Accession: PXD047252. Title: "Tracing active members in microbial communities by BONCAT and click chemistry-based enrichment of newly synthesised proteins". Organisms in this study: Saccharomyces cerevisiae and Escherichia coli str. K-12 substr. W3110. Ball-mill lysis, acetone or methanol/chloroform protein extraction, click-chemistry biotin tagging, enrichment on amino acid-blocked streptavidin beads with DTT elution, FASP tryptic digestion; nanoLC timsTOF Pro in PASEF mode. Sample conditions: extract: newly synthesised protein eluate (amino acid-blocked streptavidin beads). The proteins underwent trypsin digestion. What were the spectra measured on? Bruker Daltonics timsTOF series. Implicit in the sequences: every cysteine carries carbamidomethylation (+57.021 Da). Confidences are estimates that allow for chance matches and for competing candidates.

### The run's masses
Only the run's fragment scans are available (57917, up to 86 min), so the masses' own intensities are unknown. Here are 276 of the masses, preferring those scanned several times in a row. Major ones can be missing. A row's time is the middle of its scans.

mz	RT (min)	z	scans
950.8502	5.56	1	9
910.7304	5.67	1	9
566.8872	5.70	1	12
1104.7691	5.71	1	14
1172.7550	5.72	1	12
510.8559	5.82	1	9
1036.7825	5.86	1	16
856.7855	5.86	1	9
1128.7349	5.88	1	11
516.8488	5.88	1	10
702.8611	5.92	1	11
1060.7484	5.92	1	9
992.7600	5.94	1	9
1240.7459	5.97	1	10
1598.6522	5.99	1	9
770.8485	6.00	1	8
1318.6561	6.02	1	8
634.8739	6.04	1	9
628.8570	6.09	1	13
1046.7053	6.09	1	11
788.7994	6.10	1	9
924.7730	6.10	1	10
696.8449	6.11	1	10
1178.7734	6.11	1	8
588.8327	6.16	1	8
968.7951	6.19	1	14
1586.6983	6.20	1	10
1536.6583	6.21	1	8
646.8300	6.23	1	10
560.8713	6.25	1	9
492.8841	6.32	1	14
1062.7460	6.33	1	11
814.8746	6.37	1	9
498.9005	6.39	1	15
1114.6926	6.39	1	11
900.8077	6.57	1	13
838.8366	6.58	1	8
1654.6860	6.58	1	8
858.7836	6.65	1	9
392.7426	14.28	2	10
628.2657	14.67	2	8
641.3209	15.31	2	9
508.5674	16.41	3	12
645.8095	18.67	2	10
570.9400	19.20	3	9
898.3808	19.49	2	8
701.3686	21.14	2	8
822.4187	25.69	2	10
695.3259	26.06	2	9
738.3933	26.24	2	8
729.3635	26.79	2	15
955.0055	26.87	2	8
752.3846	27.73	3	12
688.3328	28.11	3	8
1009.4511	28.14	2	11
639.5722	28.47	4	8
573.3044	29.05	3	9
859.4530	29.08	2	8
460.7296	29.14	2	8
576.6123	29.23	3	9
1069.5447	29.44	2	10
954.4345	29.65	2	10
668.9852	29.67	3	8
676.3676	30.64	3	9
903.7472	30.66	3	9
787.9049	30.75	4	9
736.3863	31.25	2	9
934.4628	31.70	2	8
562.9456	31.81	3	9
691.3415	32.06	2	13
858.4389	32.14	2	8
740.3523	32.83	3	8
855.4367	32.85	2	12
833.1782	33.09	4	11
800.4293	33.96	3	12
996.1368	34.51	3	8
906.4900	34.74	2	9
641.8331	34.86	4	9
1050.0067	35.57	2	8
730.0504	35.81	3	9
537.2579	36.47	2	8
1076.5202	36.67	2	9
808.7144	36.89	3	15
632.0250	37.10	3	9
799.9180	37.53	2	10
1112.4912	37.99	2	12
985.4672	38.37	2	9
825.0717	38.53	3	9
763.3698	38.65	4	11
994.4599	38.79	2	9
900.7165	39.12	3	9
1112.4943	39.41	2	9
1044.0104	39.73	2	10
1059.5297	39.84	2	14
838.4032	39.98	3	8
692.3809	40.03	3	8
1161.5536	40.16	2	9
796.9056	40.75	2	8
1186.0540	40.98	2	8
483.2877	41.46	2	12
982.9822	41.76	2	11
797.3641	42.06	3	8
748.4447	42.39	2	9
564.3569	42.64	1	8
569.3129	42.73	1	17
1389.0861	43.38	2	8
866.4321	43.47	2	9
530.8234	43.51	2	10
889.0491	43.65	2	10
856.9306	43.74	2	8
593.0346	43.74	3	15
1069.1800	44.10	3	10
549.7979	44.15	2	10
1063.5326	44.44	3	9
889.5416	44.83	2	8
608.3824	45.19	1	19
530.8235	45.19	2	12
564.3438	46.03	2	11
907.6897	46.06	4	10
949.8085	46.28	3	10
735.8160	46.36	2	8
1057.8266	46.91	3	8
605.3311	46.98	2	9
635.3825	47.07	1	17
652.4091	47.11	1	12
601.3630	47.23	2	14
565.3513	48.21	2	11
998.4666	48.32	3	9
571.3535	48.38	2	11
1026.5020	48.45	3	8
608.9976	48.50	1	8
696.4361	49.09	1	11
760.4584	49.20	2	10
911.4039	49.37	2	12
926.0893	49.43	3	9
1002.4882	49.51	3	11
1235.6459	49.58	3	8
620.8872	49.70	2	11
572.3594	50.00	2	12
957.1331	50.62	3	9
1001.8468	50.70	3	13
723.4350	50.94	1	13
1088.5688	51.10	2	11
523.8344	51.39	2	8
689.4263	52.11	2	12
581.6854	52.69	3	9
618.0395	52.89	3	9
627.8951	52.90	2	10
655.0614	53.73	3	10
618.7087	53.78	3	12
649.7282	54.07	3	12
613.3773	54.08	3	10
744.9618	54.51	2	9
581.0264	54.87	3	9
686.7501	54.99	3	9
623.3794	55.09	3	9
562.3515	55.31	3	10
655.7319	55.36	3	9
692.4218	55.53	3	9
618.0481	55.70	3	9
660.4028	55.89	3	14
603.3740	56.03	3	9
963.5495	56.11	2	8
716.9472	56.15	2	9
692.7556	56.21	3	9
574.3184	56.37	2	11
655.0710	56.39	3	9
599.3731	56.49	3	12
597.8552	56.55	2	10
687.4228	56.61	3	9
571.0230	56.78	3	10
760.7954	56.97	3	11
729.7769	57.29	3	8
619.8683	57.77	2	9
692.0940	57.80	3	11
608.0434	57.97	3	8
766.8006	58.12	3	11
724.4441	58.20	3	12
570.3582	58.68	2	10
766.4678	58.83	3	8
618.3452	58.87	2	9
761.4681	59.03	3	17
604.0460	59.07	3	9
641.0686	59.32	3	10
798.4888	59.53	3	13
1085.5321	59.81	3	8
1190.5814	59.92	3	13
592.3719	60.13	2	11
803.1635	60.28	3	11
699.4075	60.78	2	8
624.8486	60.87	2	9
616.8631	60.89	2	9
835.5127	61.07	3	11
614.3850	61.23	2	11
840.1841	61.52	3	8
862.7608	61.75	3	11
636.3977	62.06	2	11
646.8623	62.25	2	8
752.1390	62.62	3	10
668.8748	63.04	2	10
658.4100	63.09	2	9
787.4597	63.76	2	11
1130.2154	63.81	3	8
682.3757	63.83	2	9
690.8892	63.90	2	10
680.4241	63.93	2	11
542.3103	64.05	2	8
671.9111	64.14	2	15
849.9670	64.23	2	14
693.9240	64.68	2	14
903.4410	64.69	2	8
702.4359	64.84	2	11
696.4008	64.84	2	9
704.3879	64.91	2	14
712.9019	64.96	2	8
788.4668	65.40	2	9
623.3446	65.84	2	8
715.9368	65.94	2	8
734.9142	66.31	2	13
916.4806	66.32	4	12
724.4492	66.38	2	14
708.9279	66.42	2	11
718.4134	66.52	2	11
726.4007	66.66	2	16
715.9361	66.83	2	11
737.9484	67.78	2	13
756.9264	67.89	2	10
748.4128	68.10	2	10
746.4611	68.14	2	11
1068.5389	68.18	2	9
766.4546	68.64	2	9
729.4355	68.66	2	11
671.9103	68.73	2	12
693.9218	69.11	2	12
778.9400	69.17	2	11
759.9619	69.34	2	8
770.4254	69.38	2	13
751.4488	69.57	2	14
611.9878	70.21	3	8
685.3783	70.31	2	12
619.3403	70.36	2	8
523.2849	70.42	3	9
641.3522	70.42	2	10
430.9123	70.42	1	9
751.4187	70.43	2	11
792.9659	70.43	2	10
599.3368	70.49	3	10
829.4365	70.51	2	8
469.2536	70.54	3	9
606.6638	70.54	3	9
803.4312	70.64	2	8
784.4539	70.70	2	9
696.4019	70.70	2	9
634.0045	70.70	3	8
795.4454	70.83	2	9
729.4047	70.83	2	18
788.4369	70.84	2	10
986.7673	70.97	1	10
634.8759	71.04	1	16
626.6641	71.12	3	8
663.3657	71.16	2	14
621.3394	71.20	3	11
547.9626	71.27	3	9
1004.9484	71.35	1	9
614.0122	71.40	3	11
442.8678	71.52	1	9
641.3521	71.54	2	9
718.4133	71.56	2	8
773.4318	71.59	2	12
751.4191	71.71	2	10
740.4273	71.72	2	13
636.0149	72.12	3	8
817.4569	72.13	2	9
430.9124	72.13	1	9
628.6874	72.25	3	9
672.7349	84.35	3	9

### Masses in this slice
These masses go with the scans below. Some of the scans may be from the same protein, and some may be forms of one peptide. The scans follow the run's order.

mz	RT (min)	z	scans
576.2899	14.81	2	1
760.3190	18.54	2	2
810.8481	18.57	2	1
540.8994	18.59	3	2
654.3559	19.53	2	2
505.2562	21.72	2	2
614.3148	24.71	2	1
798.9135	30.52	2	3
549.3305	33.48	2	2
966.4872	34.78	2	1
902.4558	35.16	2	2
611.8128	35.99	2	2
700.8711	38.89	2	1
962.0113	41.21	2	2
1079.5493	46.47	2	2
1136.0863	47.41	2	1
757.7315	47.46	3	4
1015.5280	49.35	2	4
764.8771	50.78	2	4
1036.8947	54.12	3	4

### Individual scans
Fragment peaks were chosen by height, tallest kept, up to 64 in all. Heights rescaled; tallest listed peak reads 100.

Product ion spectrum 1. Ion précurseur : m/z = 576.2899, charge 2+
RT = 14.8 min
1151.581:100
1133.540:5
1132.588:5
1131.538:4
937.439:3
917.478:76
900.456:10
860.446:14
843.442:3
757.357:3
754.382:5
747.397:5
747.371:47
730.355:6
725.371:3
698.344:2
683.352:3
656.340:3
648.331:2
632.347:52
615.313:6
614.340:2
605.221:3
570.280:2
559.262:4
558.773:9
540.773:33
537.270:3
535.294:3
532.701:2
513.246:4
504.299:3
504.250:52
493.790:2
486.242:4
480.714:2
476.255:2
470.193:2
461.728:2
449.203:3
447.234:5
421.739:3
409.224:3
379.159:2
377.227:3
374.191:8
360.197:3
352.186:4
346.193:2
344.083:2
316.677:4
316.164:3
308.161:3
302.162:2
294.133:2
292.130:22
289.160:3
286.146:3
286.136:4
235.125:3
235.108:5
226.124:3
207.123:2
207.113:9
Call: AYGLDKGTGNR 99%
Marked peaks:
207.11: a2+
235.11: b2+
289.16: y2+
292.13: b3+
308.16: y6-NH3++
316.16: b6-NH3++
316.68: y6++
374.19: y7++
447.23: y4+
449.20: internal YGLD
486.24: y5-H2O+
504.25: y5+
540.77: y10++
614.34: y6-H2O+
615.31: y6-NH3+
632.35: y6+
648.33: b6+
730.36: y7-NH3+
747.37: y7+
843.44: y8-NH3+
860.45: y8+
900.46: y9-NH3+
917.48: y9+
1151.58: precursor+

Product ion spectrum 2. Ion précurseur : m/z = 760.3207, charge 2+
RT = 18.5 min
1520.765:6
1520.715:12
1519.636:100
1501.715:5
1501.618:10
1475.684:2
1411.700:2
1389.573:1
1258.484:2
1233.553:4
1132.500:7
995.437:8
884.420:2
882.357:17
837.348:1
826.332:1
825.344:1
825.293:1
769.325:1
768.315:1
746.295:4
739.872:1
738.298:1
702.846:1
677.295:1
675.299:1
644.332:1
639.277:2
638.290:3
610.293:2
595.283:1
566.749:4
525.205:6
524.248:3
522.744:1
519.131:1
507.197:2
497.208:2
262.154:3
Call: NGDTHLGGEDFDSR 99%
Marked peaks:
262.15: y2+
497.21: a5+
507.20: b5-H2O+
524.25: y4+
525.21: b5+
566.75: y10++
610.29: a6+
638.29: b6+
639.28: y5+
677.30: b7-H2O+
768.32: y6+
825.34: y7+
882.36: y8+
995.44: y9+
1132.50: y10+
1233.55: y11+
1258.48: b12+
1519.64: precursor+

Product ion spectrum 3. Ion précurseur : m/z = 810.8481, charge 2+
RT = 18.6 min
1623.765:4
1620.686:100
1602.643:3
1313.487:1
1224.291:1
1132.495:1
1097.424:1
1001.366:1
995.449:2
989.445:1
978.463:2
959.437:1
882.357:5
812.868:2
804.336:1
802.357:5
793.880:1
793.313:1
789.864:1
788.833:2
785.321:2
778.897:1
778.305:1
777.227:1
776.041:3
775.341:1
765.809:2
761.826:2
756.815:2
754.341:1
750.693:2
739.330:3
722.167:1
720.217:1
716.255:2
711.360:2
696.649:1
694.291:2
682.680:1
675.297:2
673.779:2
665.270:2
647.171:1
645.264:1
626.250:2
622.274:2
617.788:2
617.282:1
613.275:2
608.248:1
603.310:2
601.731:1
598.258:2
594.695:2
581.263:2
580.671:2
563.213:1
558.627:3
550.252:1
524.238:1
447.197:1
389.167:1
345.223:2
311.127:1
Relative to scan 2, the neutral mass is about 101.05 Da heavier. The peaks in common include scan 2's y4+, y8+, y9+ and y10+. Moved by the same mass, divided by the ion's charge: scan 2's b5+ to 626.25 (b6+ here), b6+ to 739.33 (b7+ here), y10++ to 617.28 (y11++ here).
Call: TNGDTHLGGEDFDSR 75%; or something unlisted 25%
Marked peaks:
524.24: y4+
598.26: a6+
608.25: b6-H2O+
617.28: y11++
626.25: b6+
694.29: y13-H2O++
739.33: b7+
882.36: y8+
995.45: y9+
1132.50: y10+
1620.69: precursor+

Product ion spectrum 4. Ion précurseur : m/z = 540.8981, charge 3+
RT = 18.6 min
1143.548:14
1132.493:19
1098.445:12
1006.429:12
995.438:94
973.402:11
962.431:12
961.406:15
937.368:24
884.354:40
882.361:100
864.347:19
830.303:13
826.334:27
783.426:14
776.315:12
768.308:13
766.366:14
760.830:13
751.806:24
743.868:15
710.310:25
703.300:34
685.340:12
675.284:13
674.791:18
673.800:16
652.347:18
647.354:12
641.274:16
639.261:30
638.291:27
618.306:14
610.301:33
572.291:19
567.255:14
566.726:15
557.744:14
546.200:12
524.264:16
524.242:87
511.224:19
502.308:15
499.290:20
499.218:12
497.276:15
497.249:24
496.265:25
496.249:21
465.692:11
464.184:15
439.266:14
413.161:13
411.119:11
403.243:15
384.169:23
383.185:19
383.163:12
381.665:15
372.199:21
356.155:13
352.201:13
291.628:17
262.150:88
Relative to scan 2, this peptide measures about 101.05 Da heavier. The peaks in common include scan 2's y2+, y4+, y5+, y6+, y8+, y9+ and y10+.
Call: TNGDTHLGGEDFDSR 99%
Marked peaks:
262.15: y2+
524.24: y4+
557.74: y10-H2O++
639.26: y5+
674.79: y12++
703.30: y13++
751.81: y14-NH3++
768.31: y6+
864.35: y8-H2O+
882.36: y8+
995.44: y9+
1132.49: y10+

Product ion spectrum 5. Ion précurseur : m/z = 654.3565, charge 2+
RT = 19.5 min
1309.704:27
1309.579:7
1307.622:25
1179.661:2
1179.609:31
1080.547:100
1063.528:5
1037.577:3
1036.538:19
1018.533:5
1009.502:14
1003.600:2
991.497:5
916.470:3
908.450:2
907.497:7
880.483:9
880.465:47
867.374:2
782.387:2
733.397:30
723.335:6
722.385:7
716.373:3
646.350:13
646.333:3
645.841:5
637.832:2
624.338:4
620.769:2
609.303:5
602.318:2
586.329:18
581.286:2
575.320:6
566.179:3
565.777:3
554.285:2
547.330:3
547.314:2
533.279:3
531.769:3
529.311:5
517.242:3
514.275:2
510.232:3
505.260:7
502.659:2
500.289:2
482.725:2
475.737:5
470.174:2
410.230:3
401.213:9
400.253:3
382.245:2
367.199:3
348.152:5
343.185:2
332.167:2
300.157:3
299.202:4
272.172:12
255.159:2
Call: KVAEFFGKEPR 99%
Marked peaks:
272.17: y2+
299.20: b3+
300.16: internal VAE
348.15: internal AEF
367.20: y6++
401.21: y3+
505.26: y8++
529.31: y4+
531.77: y9-H2O++
575.32: b5+
586.33: y5+
645.84: precursor-NH3++
716.37: y6-NH3+
722.39: b6+
733.40: y6+
880.47: y7+
907.50: b8+
991.50: y8-H2O+
1009.50: y8+
1018.53: b9-H2O+
1036.54: b9+
1063.53: y9-NH3+
1080.55: y9+
1179.61: y10+

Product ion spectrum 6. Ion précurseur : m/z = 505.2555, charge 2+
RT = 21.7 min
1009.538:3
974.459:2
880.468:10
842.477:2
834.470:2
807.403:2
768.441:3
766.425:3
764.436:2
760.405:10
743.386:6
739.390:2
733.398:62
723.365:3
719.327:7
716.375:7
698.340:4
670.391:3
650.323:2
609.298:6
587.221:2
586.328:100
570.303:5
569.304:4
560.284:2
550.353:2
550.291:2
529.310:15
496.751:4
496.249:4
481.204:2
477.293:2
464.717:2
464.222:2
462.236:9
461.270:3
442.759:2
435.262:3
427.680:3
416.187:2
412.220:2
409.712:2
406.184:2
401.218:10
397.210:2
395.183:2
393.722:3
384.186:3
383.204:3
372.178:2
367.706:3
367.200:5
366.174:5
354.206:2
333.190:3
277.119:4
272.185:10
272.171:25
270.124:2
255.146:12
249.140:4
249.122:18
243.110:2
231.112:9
Against scan 5, this peptide measures about 298.20 Da lighter. The peaks in common include scan 5's y2+, y3+, y4+, y5+, y6+, y6++ and y7+. Moved by the same mass: that scan's b5+ to 277.12 (b2+ here), b8+ to 609.30 (b5+ here).
Call: EFFGKEPR 99%
Marked peaks:
249.12: a2+
255.15: y2-NH3+
272.17: y2+
277.12: b2+
333.19: internal FGK
367.20: y6++
383.20: y3-H2O+
384.19: y3-NH3+
401.22: y3+
406.18: b3-H2O+
412.22: internal GKEP
462.24: internal FGKE
481.20: b4+
496.25: precursor-H2O++
496.75: precursor-NH3++
529.31: y4+
569.30: y5-NH3+
586.33: y5+
609.30: b5+
716.38: y6-NH3+
733.40: y6+
880.47: y7+

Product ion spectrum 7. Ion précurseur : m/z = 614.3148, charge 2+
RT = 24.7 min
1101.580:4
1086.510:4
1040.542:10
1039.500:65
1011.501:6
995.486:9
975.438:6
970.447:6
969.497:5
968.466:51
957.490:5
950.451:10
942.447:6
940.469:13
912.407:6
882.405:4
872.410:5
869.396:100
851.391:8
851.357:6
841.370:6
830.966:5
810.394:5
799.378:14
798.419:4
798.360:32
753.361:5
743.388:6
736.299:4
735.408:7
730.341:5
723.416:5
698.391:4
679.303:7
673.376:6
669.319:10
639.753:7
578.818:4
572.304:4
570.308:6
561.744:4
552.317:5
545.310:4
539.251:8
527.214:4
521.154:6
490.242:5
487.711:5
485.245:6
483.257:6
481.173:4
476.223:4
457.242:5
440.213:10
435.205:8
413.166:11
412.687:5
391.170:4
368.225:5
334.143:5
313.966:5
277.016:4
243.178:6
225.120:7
Call: KDVNPDEAVAIG 99%
Marked peaks:
391.17: b7-NH3++
413.17: internal PDEA
435.21: b8++
440.21: b4-NH3+
457.24: b4+
476.22: b9-NH3++
669.32: b6+
798.36: b7+
851.39: b8-H2O+
869.40: b8+
940.47: a9+
950.45: b9-H2O+
968.47: b9+
1039.50: b10+

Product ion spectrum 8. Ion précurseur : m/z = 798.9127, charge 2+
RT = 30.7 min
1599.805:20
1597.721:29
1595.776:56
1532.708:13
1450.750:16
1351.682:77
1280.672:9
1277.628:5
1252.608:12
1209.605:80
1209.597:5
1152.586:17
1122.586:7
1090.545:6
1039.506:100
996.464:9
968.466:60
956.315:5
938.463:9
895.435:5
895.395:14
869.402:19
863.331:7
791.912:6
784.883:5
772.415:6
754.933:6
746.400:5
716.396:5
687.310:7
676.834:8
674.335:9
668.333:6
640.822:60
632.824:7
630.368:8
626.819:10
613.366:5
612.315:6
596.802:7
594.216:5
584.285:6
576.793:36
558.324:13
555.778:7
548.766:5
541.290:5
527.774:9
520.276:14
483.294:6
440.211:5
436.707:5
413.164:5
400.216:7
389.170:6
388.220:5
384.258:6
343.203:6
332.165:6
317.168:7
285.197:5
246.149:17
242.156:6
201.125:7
Relative to scan 7, the neutral mass is about 369.20 Da heavier. Shared peaks include scan 7's b8+, b9+ and b10+.
Call: KDVNPDEAVAIGAAVQ 99%
Marked peaks:
246.15: y2+
343.20: b3+
388.22: y4+
413.16: internal PDEA
440.21: b4-NH3+
541.29: y6-NH3+
558.32: y6+
576.79: b11++
596.80: b12-NH3++
640.82: b13++
869.40: b8+
968.47: b9+
1039.51: b10+
1122.59: y12-H2O+
1152.59: b11+
1209.61: b12+
1280.67: b13+
1351.68: b14+
1450.75: b15+

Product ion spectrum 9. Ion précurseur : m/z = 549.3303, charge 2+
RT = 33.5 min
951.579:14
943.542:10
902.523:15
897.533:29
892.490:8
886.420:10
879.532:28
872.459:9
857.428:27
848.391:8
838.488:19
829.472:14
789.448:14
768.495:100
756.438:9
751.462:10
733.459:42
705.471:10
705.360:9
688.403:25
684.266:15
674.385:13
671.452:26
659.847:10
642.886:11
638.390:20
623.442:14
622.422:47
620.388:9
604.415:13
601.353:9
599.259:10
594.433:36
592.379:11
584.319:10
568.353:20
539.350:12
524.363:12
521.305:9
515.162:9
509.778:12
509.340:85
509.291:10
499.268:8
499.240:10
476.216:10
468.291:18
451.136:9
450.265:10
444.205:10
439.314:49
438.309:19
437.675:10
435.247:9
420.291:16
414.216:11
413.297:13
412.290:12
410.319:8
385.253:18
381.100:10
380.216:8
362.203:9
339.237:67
Call: SIEPLKVALQ 98%
Marked peaks:
671.45: y6+
751.46: y7-NH3+
768.50: y7+
838.49: b8+
879.53: y8-H2O+
897.53: y8+
951.58: b9+

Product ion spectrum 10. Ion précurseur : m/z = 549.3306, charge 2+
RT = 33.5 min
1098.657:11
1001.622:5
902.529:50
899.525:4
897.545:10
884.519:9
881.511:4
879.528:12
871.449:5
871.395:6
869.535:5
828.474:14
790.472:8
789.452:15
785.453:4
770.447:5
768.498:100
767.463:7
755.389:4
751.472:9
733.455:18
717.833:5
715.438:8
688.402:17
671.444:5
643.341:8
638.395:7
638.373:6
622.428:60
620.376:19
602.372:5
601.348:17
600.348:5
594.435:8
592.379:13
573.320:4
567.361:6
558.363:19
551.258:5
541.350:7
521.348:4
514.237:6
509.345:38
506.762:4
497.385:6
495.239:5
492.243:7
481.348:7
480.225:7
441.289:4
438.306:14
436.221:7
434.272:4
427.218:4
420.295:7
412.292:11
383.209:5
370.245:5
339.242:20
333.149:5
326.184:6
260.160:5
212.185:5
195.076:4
The same precursor as scan 9 and at about the same time. The peaks in common include that scan's y6+, y7+ and y8+.
Call: SIEPLKVALQ 99%
Marked peaks:
260.16: y2+
412.29: internal LKVA
427.22: b4+
438.31: internal PLKV
509.35: internal PLKVA
558.36: y5+
622.43: internal PLKVAL
671.44: y6+
751.47: y7-NH3+
767.46: b7+
768.50: y7+
879.53: y8-H2O+
897.55: y8+

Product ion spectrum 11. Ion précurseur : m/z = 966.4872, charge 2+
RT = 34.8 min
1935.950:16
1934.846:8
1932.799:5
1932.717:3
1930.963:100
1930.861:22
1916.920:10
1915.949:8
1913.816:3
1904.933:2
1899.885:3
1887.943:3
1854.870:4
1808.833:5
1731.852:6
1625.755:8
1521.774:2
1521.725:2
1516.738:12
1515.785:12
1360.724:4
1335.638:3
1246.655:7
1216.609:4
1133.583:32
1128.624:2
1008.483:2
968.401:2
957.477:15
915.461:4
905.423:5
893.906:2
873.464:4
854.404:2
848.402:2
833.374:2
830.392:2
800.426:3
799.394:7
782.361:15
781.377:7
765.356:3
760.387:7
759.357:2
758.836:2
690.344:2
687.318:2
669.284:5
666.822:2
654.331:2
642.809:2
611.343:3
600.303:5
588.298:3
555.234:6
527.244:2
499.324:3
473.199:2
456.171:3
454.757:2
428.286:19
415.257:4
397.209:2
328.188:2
Call: QQTDVNLPYITADATGPK 90%
Marked peaks:
456.17: b4-NH3+
473.20: b4+
555.23: b5-NH3+
588.30: y6+
669.28: b6-NH3+
760.39: y8+
781.38: b7-H2O+
782.36: b7-NH3+
799.39: b7+
873.46: y9+
957.48: precursor-H2O++
1133.58: y11+
1246.66: y12+
1360.72: y13+

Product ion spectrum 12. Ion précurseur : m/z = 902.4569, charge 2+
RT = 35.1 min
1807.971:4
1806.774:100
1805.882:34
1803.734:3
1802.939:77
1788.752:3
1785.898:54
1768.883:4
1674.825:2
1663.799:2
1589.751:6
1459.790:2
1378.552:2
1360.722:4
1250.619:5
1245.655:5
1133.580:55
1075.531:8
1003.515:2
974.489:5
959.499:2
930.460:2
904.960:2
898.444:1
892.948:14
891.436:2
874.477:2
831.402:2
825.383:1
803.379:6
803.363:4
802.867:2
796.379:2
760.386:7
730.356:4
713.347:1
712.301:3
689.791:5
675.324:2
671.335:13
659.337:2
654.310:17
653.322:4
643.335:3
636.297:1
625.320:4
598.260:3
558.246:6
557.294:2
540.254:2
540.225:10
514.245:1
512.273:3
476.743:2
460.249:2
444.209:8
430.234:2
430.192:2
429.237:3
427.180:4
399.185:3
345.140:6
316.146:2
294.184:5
Compared with scan 11, the neutral mass is about 128.06 Da lighter. The peaks in common include scan 11's y8+, y11+ and y13+. Moved by the same mass: scan 11's b4+ to 345.14 (b3+ here), b7+ to 671.34 (b6+ here).
Call: QTDVNLPYITADATGPK 90%
Marked peaks:
345.14: b3+
427.18: b4-NH3+
430.19: internal TDVN
444.21: b4+
558.25: b5+
653.32: b6-H2O+
654.31: b6-NH3+
659.34: y7+
671.34: b6+
760.39: y8+
1133.58: y11+
1360.72: y13+
1459.79: y14+

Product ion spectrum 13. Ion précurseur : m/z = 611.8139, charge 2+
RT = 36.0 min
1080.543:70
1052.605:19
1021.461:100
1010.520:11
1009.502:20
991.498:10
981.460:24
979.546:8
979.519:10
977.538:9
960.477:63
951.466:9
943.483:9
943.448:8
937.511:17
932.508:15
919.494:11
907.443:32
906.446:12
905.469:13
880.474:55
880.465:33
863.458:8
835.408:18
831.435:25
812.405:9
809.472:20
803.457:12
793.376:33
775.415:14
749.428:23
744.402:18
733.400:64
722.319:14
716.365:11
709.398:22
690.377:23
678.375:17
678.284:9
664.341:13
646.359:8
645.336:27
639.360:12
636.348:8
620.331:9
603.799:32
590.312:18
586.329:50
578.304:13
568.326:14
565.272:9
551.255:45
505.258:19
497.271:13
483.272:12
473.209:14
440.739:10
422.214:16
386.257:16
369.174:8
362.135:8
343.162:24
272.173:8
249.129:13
Relative to scan 5, this peptide measures about 85.09 Da lighter. Shared peaks include scan 5's y2+, y5+, y6+, y7+, y8+, y8++ and y9+. Moved by the same mass: scan 5's b9+ to 951.47 (b8+ here).
Call: [Carbamyl]-VAEFFGKEPR 75%; or something unlisted 25%
Marked peaks:
272.17: y2+
343.16: b3+
440.74: y7++
505.26: y8++
568.33: y5-H2O+
586.33: y5+
716.37: y6-NH3+
733.40: y6+
863.46: y7-NH3+
880.47: y7+
951.47: b8+
991.50: y8-H2O+
1009.50: y8+
1080.54: y9+

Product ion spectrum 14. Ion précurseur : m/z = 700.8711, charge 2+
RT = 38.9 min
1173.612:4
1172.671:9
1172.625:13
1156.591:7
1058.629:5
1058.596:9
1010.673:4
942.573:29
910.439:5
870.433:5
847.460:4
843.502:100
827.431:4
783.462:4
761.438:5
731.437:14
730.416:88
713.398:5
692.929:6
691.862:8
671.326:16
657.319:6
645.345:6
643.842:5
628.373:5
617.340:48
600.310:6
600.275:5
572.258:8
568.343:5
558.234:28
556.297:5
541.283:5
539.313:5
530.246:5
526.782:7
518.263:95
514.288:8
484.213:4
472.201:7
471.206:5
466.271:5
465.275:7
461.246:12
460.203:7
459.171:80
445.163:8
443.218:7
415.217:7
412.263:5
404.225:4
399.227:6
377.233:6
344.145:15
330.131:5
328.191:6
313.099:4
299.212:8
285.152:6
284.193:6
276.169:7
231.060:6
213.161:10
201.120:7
Call: DIDDVILVGGQTR 99%
Marked peaks:
201.12: a2+
213.16: internal VI
231.06: internal DD
276.17: y2+
330.13: internal DDV
344.15: b3+
404.23: y3+
459.17: b4+
461.25: y4+
518.26: y5+
530.25: a5+
558.23: b5+
600.31: y6-NH3+
617.34: y6+
671.33: b6+
691.86: precursor-H2O++
713.40: y7-NH3+
730.42: y7+
843.50: y8+
942.57: y9+
1172.63: y11+

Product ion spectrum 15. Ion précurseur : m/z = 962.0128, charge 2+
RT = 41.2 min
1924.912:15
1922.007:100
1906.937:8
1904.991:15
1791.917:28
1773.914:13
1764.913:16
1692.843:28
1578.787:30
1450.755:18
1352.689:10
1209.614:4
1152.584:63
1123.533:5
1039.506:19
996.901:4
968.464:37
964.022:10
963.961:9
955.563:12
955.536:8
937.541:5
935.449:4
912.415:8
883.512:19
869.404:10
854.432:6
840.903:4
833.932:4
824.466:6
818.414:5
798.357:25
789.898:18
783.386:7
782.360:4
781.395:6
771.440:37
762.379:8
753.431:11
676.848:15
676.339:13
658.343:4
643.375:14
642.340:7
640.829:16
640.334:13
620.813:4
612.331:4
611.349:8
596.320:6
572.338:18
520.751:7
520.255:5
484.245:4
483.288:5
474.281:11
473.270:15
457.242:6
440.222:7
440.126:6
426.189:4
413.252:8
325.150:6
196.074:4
Against scan 8, the neutral mass is about 326.20 Da heavier. The peaks in common include scan 8's b8+, b9+, b10+, b11+, b12+, b13++ and b15+. Moved by the same mass: that scan's y2+ to 572.34 (y6+ here).
Call: KDVNPDEAVAIGAAVQGGVL 99%
Marked peaks:
440.22: b4-NH3+
457.24: b4+
473.27: y5+
520.26: b10++
572.34: y6+
640.83: b13++
643.38: y7+
676.34: b14++
771.44: y9+
781.40: b16-NH3++
789.90: b16++
798.36: b7+
818.41: b17++
869.40: b8+
955.56: y11+
968.46: b9+
1039.51: b10+
1152.58: b11+
1209.61: b12+
1352.69: y15-NH3+
1450.76: b15+
1578.79: b16+
1692.84: b18+
1773.91: b19-H2O+
1791.92: b19+

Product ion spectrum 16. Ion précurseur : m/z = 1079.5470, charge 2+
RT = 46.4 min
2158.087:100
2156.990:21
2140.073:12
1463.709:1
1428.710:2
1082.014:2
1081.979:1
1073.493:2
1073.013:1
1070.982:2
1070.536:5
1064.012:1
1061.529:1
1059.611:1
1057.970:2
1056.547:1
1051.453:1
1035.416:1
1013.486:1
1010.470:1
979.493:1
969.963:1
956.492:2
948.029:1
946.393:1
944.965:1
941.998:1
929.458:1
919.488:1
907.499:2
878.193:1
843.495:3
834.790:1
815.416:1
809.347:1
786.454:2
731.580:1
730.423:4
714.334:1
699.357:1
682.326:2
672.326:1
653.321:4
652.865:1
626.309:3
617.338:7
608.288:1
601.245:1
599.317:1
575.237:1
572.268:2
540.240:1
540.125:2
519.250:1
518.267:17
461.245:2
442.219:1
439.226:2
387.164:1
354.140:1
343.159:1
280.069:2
Relative to scan 14, the neutral mass is about 757.35 Da heavier. The peaks in common include scan 14's y4+, y5+, y6+, y7+ and y8+.
Call: QDAGLSVSDIDDVILVGGQTR 90%
Marked peaks:
354.14: b4-H2O+
461.25: y4+
518.27: y5+
572.27: b6+
599.32: y6-H2O+
617.34: y6+
653.32: b7-H2O+
730.42: y7+
843.50: y8+
1070.54: precursor-H2O++
1428.71: b14+

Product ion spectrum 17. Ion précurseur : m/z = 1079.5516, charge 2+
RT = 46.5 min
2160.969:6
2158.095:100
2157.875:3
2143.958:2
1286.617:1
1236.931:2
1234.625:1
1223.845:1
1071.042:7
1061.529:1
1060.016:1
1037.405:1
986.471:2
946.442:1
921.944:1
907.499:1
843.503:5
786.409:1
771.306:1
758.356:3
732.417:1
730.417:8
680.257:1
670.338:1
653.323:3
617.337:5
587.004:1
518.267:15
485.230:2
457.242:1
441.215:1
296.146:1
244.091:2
Same precursor as scan 16 and at about the same time. Recurring here: scan 16's y5+, y6+, y7+ and y8+.
Call: QDAGLSVSDIDDVILVGGQTR 90%
Marked peaks:
244.09: b2+
485.23: b5+
518.27: y5+
617.34: y6+
653.32: b7-H2O+
730.42: y7+
758.36: b8+
843.50: y8+
986.47: b10+
1071.04: precursor-NH3++
2158.10: precursor+

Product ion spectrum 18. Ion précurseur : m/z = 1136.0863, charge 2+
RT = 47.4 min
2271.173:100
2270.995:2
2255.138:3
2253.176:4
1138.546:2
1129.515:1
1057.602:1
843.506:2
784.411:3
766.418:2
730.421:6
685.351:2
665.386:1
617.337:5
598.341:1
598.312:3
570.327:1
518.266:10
Relative to scan 17, the neutral mass is about 113.07 Da heavier. Shared peaks include scan 17's y5+, y6+, y7+ and y8+. Moved by the same mass: that scan's b5+ to 598.31 (b6+ here).
Call: LQDAGLSVSDIDDVILVGGQTR 90%
Marked peaks:
518.27: y5+
570.33: a6+
598.31: b6+
617.34: y6+
685.35: b7+
730.42: y7+
766.42: b8-H2O+
784.41: b8+
843.51: y8+
1057.60: y10+
2271.17: precursor+

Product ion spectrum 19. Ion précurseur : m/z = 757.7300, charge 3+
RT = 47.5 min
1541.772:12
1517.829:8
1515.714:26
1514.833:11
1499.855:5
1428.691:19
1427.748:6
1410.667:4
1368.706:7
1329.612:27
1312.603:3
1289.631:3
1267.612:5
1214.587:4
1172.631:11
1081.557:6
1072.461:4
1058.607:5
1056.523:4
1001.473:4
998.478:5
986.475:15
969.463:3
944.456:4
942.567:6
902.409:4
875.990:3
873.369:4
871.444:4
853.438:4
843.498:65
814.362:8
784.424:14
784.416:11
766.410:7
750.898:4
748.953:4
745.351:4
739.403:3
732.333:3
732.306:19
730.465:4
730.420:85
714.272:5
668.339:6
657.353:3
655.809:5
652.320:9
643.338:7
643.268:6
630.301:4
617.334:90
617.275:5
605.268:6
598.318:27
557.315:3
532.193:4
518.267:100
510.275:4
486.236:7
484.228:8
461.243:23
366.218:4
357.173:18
The same neutral mass as scan 18, in a different charge state and at about the same time. Shared peaks include scan 18's b6+, b8+, y5+, y6+, y7+ and y8+.
Call: LQDAGLSVSDIDDVILVGGQTR 99%
Marked peaks:
357.17: b3+
461.24: y4+
518.27: y5+
598.32: b6+
617.33: y6+
730.42: y7+
766.41: b8-H2O+
784.42: b8+
843.50: y8+
853.44: b9-H2O+
871.44: b9+
942.57: y9+
969.46: b10-NH3+
986.48: b10+
1081.56: b11-H2O+
1172.63: y11+
1214.59: b12+
1312.60: b13-NH3+
1329.61: b13+
1410.67: b14-H2O+
1428.69: b14+
1541.77: b15+

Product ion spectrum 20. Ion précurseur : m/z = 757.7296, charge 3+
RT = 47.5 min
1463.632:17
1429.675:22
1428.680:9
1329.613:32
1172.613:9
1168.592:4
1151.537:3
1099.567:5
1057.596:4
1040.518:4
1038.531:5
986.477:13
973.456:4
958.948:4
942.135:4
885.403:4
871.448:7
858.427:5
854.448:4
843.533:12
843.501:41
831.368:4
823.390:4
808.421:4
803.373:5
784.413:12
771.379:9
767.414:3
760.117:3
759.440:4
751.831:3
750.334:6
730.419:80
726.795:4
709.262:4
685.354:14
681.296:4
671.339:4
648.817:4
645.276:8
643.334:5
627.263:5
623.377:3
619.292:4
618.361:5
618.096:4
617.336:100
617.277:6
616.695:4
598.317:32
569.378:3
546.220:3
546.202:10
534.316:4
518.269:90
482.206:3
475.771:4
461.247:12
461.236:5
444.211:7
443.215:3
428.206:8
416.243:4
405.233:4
The same precursor as scan 19 and at about the same time. The peaks in common include that scan's b13+, b14+, y4+, y5+, y6+, y7+, y8+ and y11+.
Call: LQDAGLSVSDIDDVILVGGQTR 99%
Marked peaks:
443.22: internal IDDV
461.25: y4+
518.27: y5+
598.32: b6+
617.34: y6+
685.35: b7+
730.42: y7+
784.41: b8+
843.50: y8+
871.45: b9+
986.48: b10+
1057.60: y10+
1099.57: b11+
1172.61: y11+
1329.61: b13+
1428.68: b14+

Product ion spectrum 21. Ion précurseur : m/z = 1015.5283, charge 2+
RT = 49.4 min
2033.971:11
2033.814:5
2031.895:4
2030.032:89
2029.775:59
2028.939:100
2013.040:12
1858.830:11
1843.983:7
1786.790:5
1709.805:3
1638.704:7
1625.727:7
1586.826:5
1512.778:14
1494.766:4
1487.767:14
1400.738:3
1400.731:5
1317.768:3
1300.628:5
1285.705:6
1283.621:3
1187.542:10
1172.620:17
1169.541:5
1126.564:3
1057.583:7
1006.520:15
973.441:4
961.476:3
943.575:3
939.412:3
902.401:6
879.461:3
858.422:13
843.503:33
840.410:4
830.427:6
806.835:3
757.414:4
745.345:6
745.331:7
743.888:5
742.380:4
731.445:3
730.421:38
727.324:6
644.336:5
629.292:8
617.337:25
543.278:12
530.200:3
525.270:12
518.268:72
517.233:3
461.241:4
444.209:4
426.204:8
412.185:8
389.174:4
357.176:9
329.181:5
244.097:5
Against scan 16, this peptide measures about 128.04 Da lighter. The peaks in common include scan 16's y4+, y5+, y6+, y7+ and y8+.
Call: DAGLSVSDIDDVILVGGQTR 99%
Marked peaks:
329.18: a4+
357.18: b4+
426.20: b5-H2O+
444.21: b5+
461.24: y4+
518.27: y5+
525.27: b6-H2O+
543.28: b6+
617.34: y6+
727.32: b8-H2O+
730.42: y7+
745.33: b8+
830.43: a9+
840.41: b9-H2O+
843.50: y8+
858.42: b9+
973.44: b10+
1006.52: precursor-H2O++
1169.54: b12-H2O+
1172.62: y11+
1187.54: b12+
1285.71: y12+
1300.63: b13+
1400.74: y13+
1487.77: y14+
1494.77: b15-H2O+
1512.78: b15+
1586.83: y15+
1843.98: y18+
2030.03: precursor+

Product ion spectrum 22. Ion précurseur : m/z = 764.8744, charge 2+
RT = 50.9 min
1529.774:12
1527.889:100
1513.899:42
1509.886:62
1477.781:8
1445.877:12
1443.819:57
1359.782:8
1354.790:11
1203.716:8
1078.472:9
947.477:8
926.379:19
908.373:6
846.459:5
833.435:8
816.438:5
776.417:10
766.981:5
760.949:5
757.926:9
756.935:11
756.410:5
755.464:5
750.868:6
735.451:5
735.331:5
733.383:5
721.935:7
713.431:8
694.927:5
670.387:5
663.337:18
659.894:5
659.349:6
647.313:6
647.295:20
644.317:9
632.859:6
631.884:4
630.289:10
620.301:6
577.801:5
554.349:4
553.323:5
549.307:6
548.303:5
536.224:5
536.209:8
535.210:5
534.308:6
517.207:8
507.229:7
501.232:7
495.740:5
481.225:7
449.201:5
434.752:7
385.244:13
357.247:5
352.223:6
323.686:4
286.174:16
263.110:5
Call: TIAVYDLGGGTFDIS 90%
Marked peaks:
286.17: b3+
357.25: a4+
385.24: b4+
481.23: y4+
548.30: b5+
663.34: b6+
735.33: y8-H2O+
776.42: b7+
833.44: b8+
947.48: b10+

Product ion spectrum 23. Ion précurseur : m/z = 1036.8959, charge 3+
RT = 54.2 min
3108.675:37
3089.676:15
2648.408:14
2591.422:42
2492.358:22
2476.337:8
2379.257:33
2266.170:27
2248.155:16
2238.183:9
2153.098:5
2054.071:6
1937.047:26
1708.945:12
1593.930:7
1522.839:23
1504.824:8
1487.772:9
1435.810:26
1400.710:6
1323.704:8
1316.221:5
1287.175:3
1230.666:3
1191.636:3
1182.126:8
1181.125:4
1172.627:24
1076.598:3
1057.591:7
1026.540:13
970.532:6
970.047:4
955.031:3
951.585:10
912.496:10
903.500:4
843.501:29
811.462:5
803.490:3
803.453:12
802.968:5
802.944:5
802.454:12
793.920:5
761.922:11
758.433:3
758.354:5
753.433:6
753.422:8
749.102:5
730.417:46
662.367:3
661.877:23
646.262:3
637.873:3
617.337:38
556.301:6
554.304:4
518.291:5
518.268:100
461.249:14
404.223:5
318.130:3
Against scan 19, the neutral mass is about 837.50 Da heavier. Recurring here: scan 19's y4+, y5+, y6+, y7+, y8+ and y11+. Shifted by that mass: scan 19's b6+ to 1435.81 (b14+ here), b9+ to 1708.95 (b17+ here), b14+ to 2266.17 (b22+ here), b15+ to 2379.26 (b23+ here).
Call: SIEPLKVALQDAGLSVSDIDDVILVGGQTR 99%
Marked peaks:
404.22: y3+
461.25: y4+
518.27: y5+
617.34: y6+
661.88: b13++
730.42: y7+
753.42: b15-NH3++
761.92: b15++
793.92: y15++
802.45: b16-H2O++
802.94: b16-NH3++
811.46: b16++
843.50: y8+
903.50: b18-H2O++
912.50: b18++
951.59: b9+
1026.54: b20++
1057.59: y10+
1172.63: y11+
1181.13: b23-H2O++
1316.22: b26-NH3++
1400.71: y13+
1435.81: b14+
1487.77: y14+
1504.82: b15-H2O+
1522.84: b15+
1708.95: b17+
1937.05: b19+
2238.18: a22+
2248.16: b22-H2O+
2266.17: b22+
2379.26: b23+
2492.36: b24+
2591.42: b25+
2648.41: b26+
3108.68: precursor+

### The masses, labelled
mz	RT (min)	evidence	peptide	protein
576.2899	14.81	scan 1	AYGLDKGTGNR	dnaK
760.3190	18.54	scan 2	NGDTHLGGEDFDSR	dnaK
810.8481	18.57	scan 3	TNGDTHLGGEDFDSR (uncertain)	dnaK, if the peptide is right
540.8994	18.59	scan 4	TNGDTHLGGEDFDSR	dnaK
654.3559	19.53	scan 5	KVAEFFGKEPR	dnaK
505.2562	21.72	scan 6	EFFGKEPR	dnaK
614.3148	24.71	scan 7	KDVNPDEAVAIG	dnaK
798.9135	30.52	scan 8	KDVNPDEAVAIGAAVQ	dnaK
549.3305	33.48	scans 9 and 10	SIEPLKVALQ	dnaK
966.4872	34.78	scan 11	QQTDVNLPYITADATGPK	dnaK
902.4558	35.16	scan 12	QTDVNLPYITADATGPK	dnaK
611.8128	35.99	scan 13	[Carbamyl]-VAEFFGKEPR (uncertain)	dnaK, if the peptide is right
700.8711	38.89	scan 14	DIDDVILVGGQTR	dnaK
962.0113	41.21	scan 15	KDVNPDEAVAIGAAVQGGVL	dnaK
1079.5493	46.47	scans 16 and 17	QDAGLSVSDIDDVILVGGQTR	dnaK
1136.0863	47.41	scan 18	LQDAGLSVSDIDDVILVGGQTR	dnaK
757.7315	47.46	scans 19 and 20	LQDAGLSVSDIDDVILVGGQTR	dnaK
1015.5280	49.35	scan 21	DAGLSVSDIDDVILVGGQTR	dnaK
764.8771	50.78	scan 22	TIAVYDLGGGTFDIS	dnaK
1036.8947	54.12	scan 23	SIEPLKVALQDAGLSVSDIDDVILVGGQTR	dnaK

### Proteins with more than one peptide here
- Scans 1, 2, 4, 5, 6, 7, 8, 9, 10, 11, 12, 14, 15, 16, 17, 18, 19, 20, 21, 22 and 23: 17 peptides of Chaperone protein DnaK (dnaK, P0A6Z0). These scans cover residues 178-203, 221-235, 277-294, 316-345 and 352-382 of its 638 residues. Scans 3 and 13 may belong here too.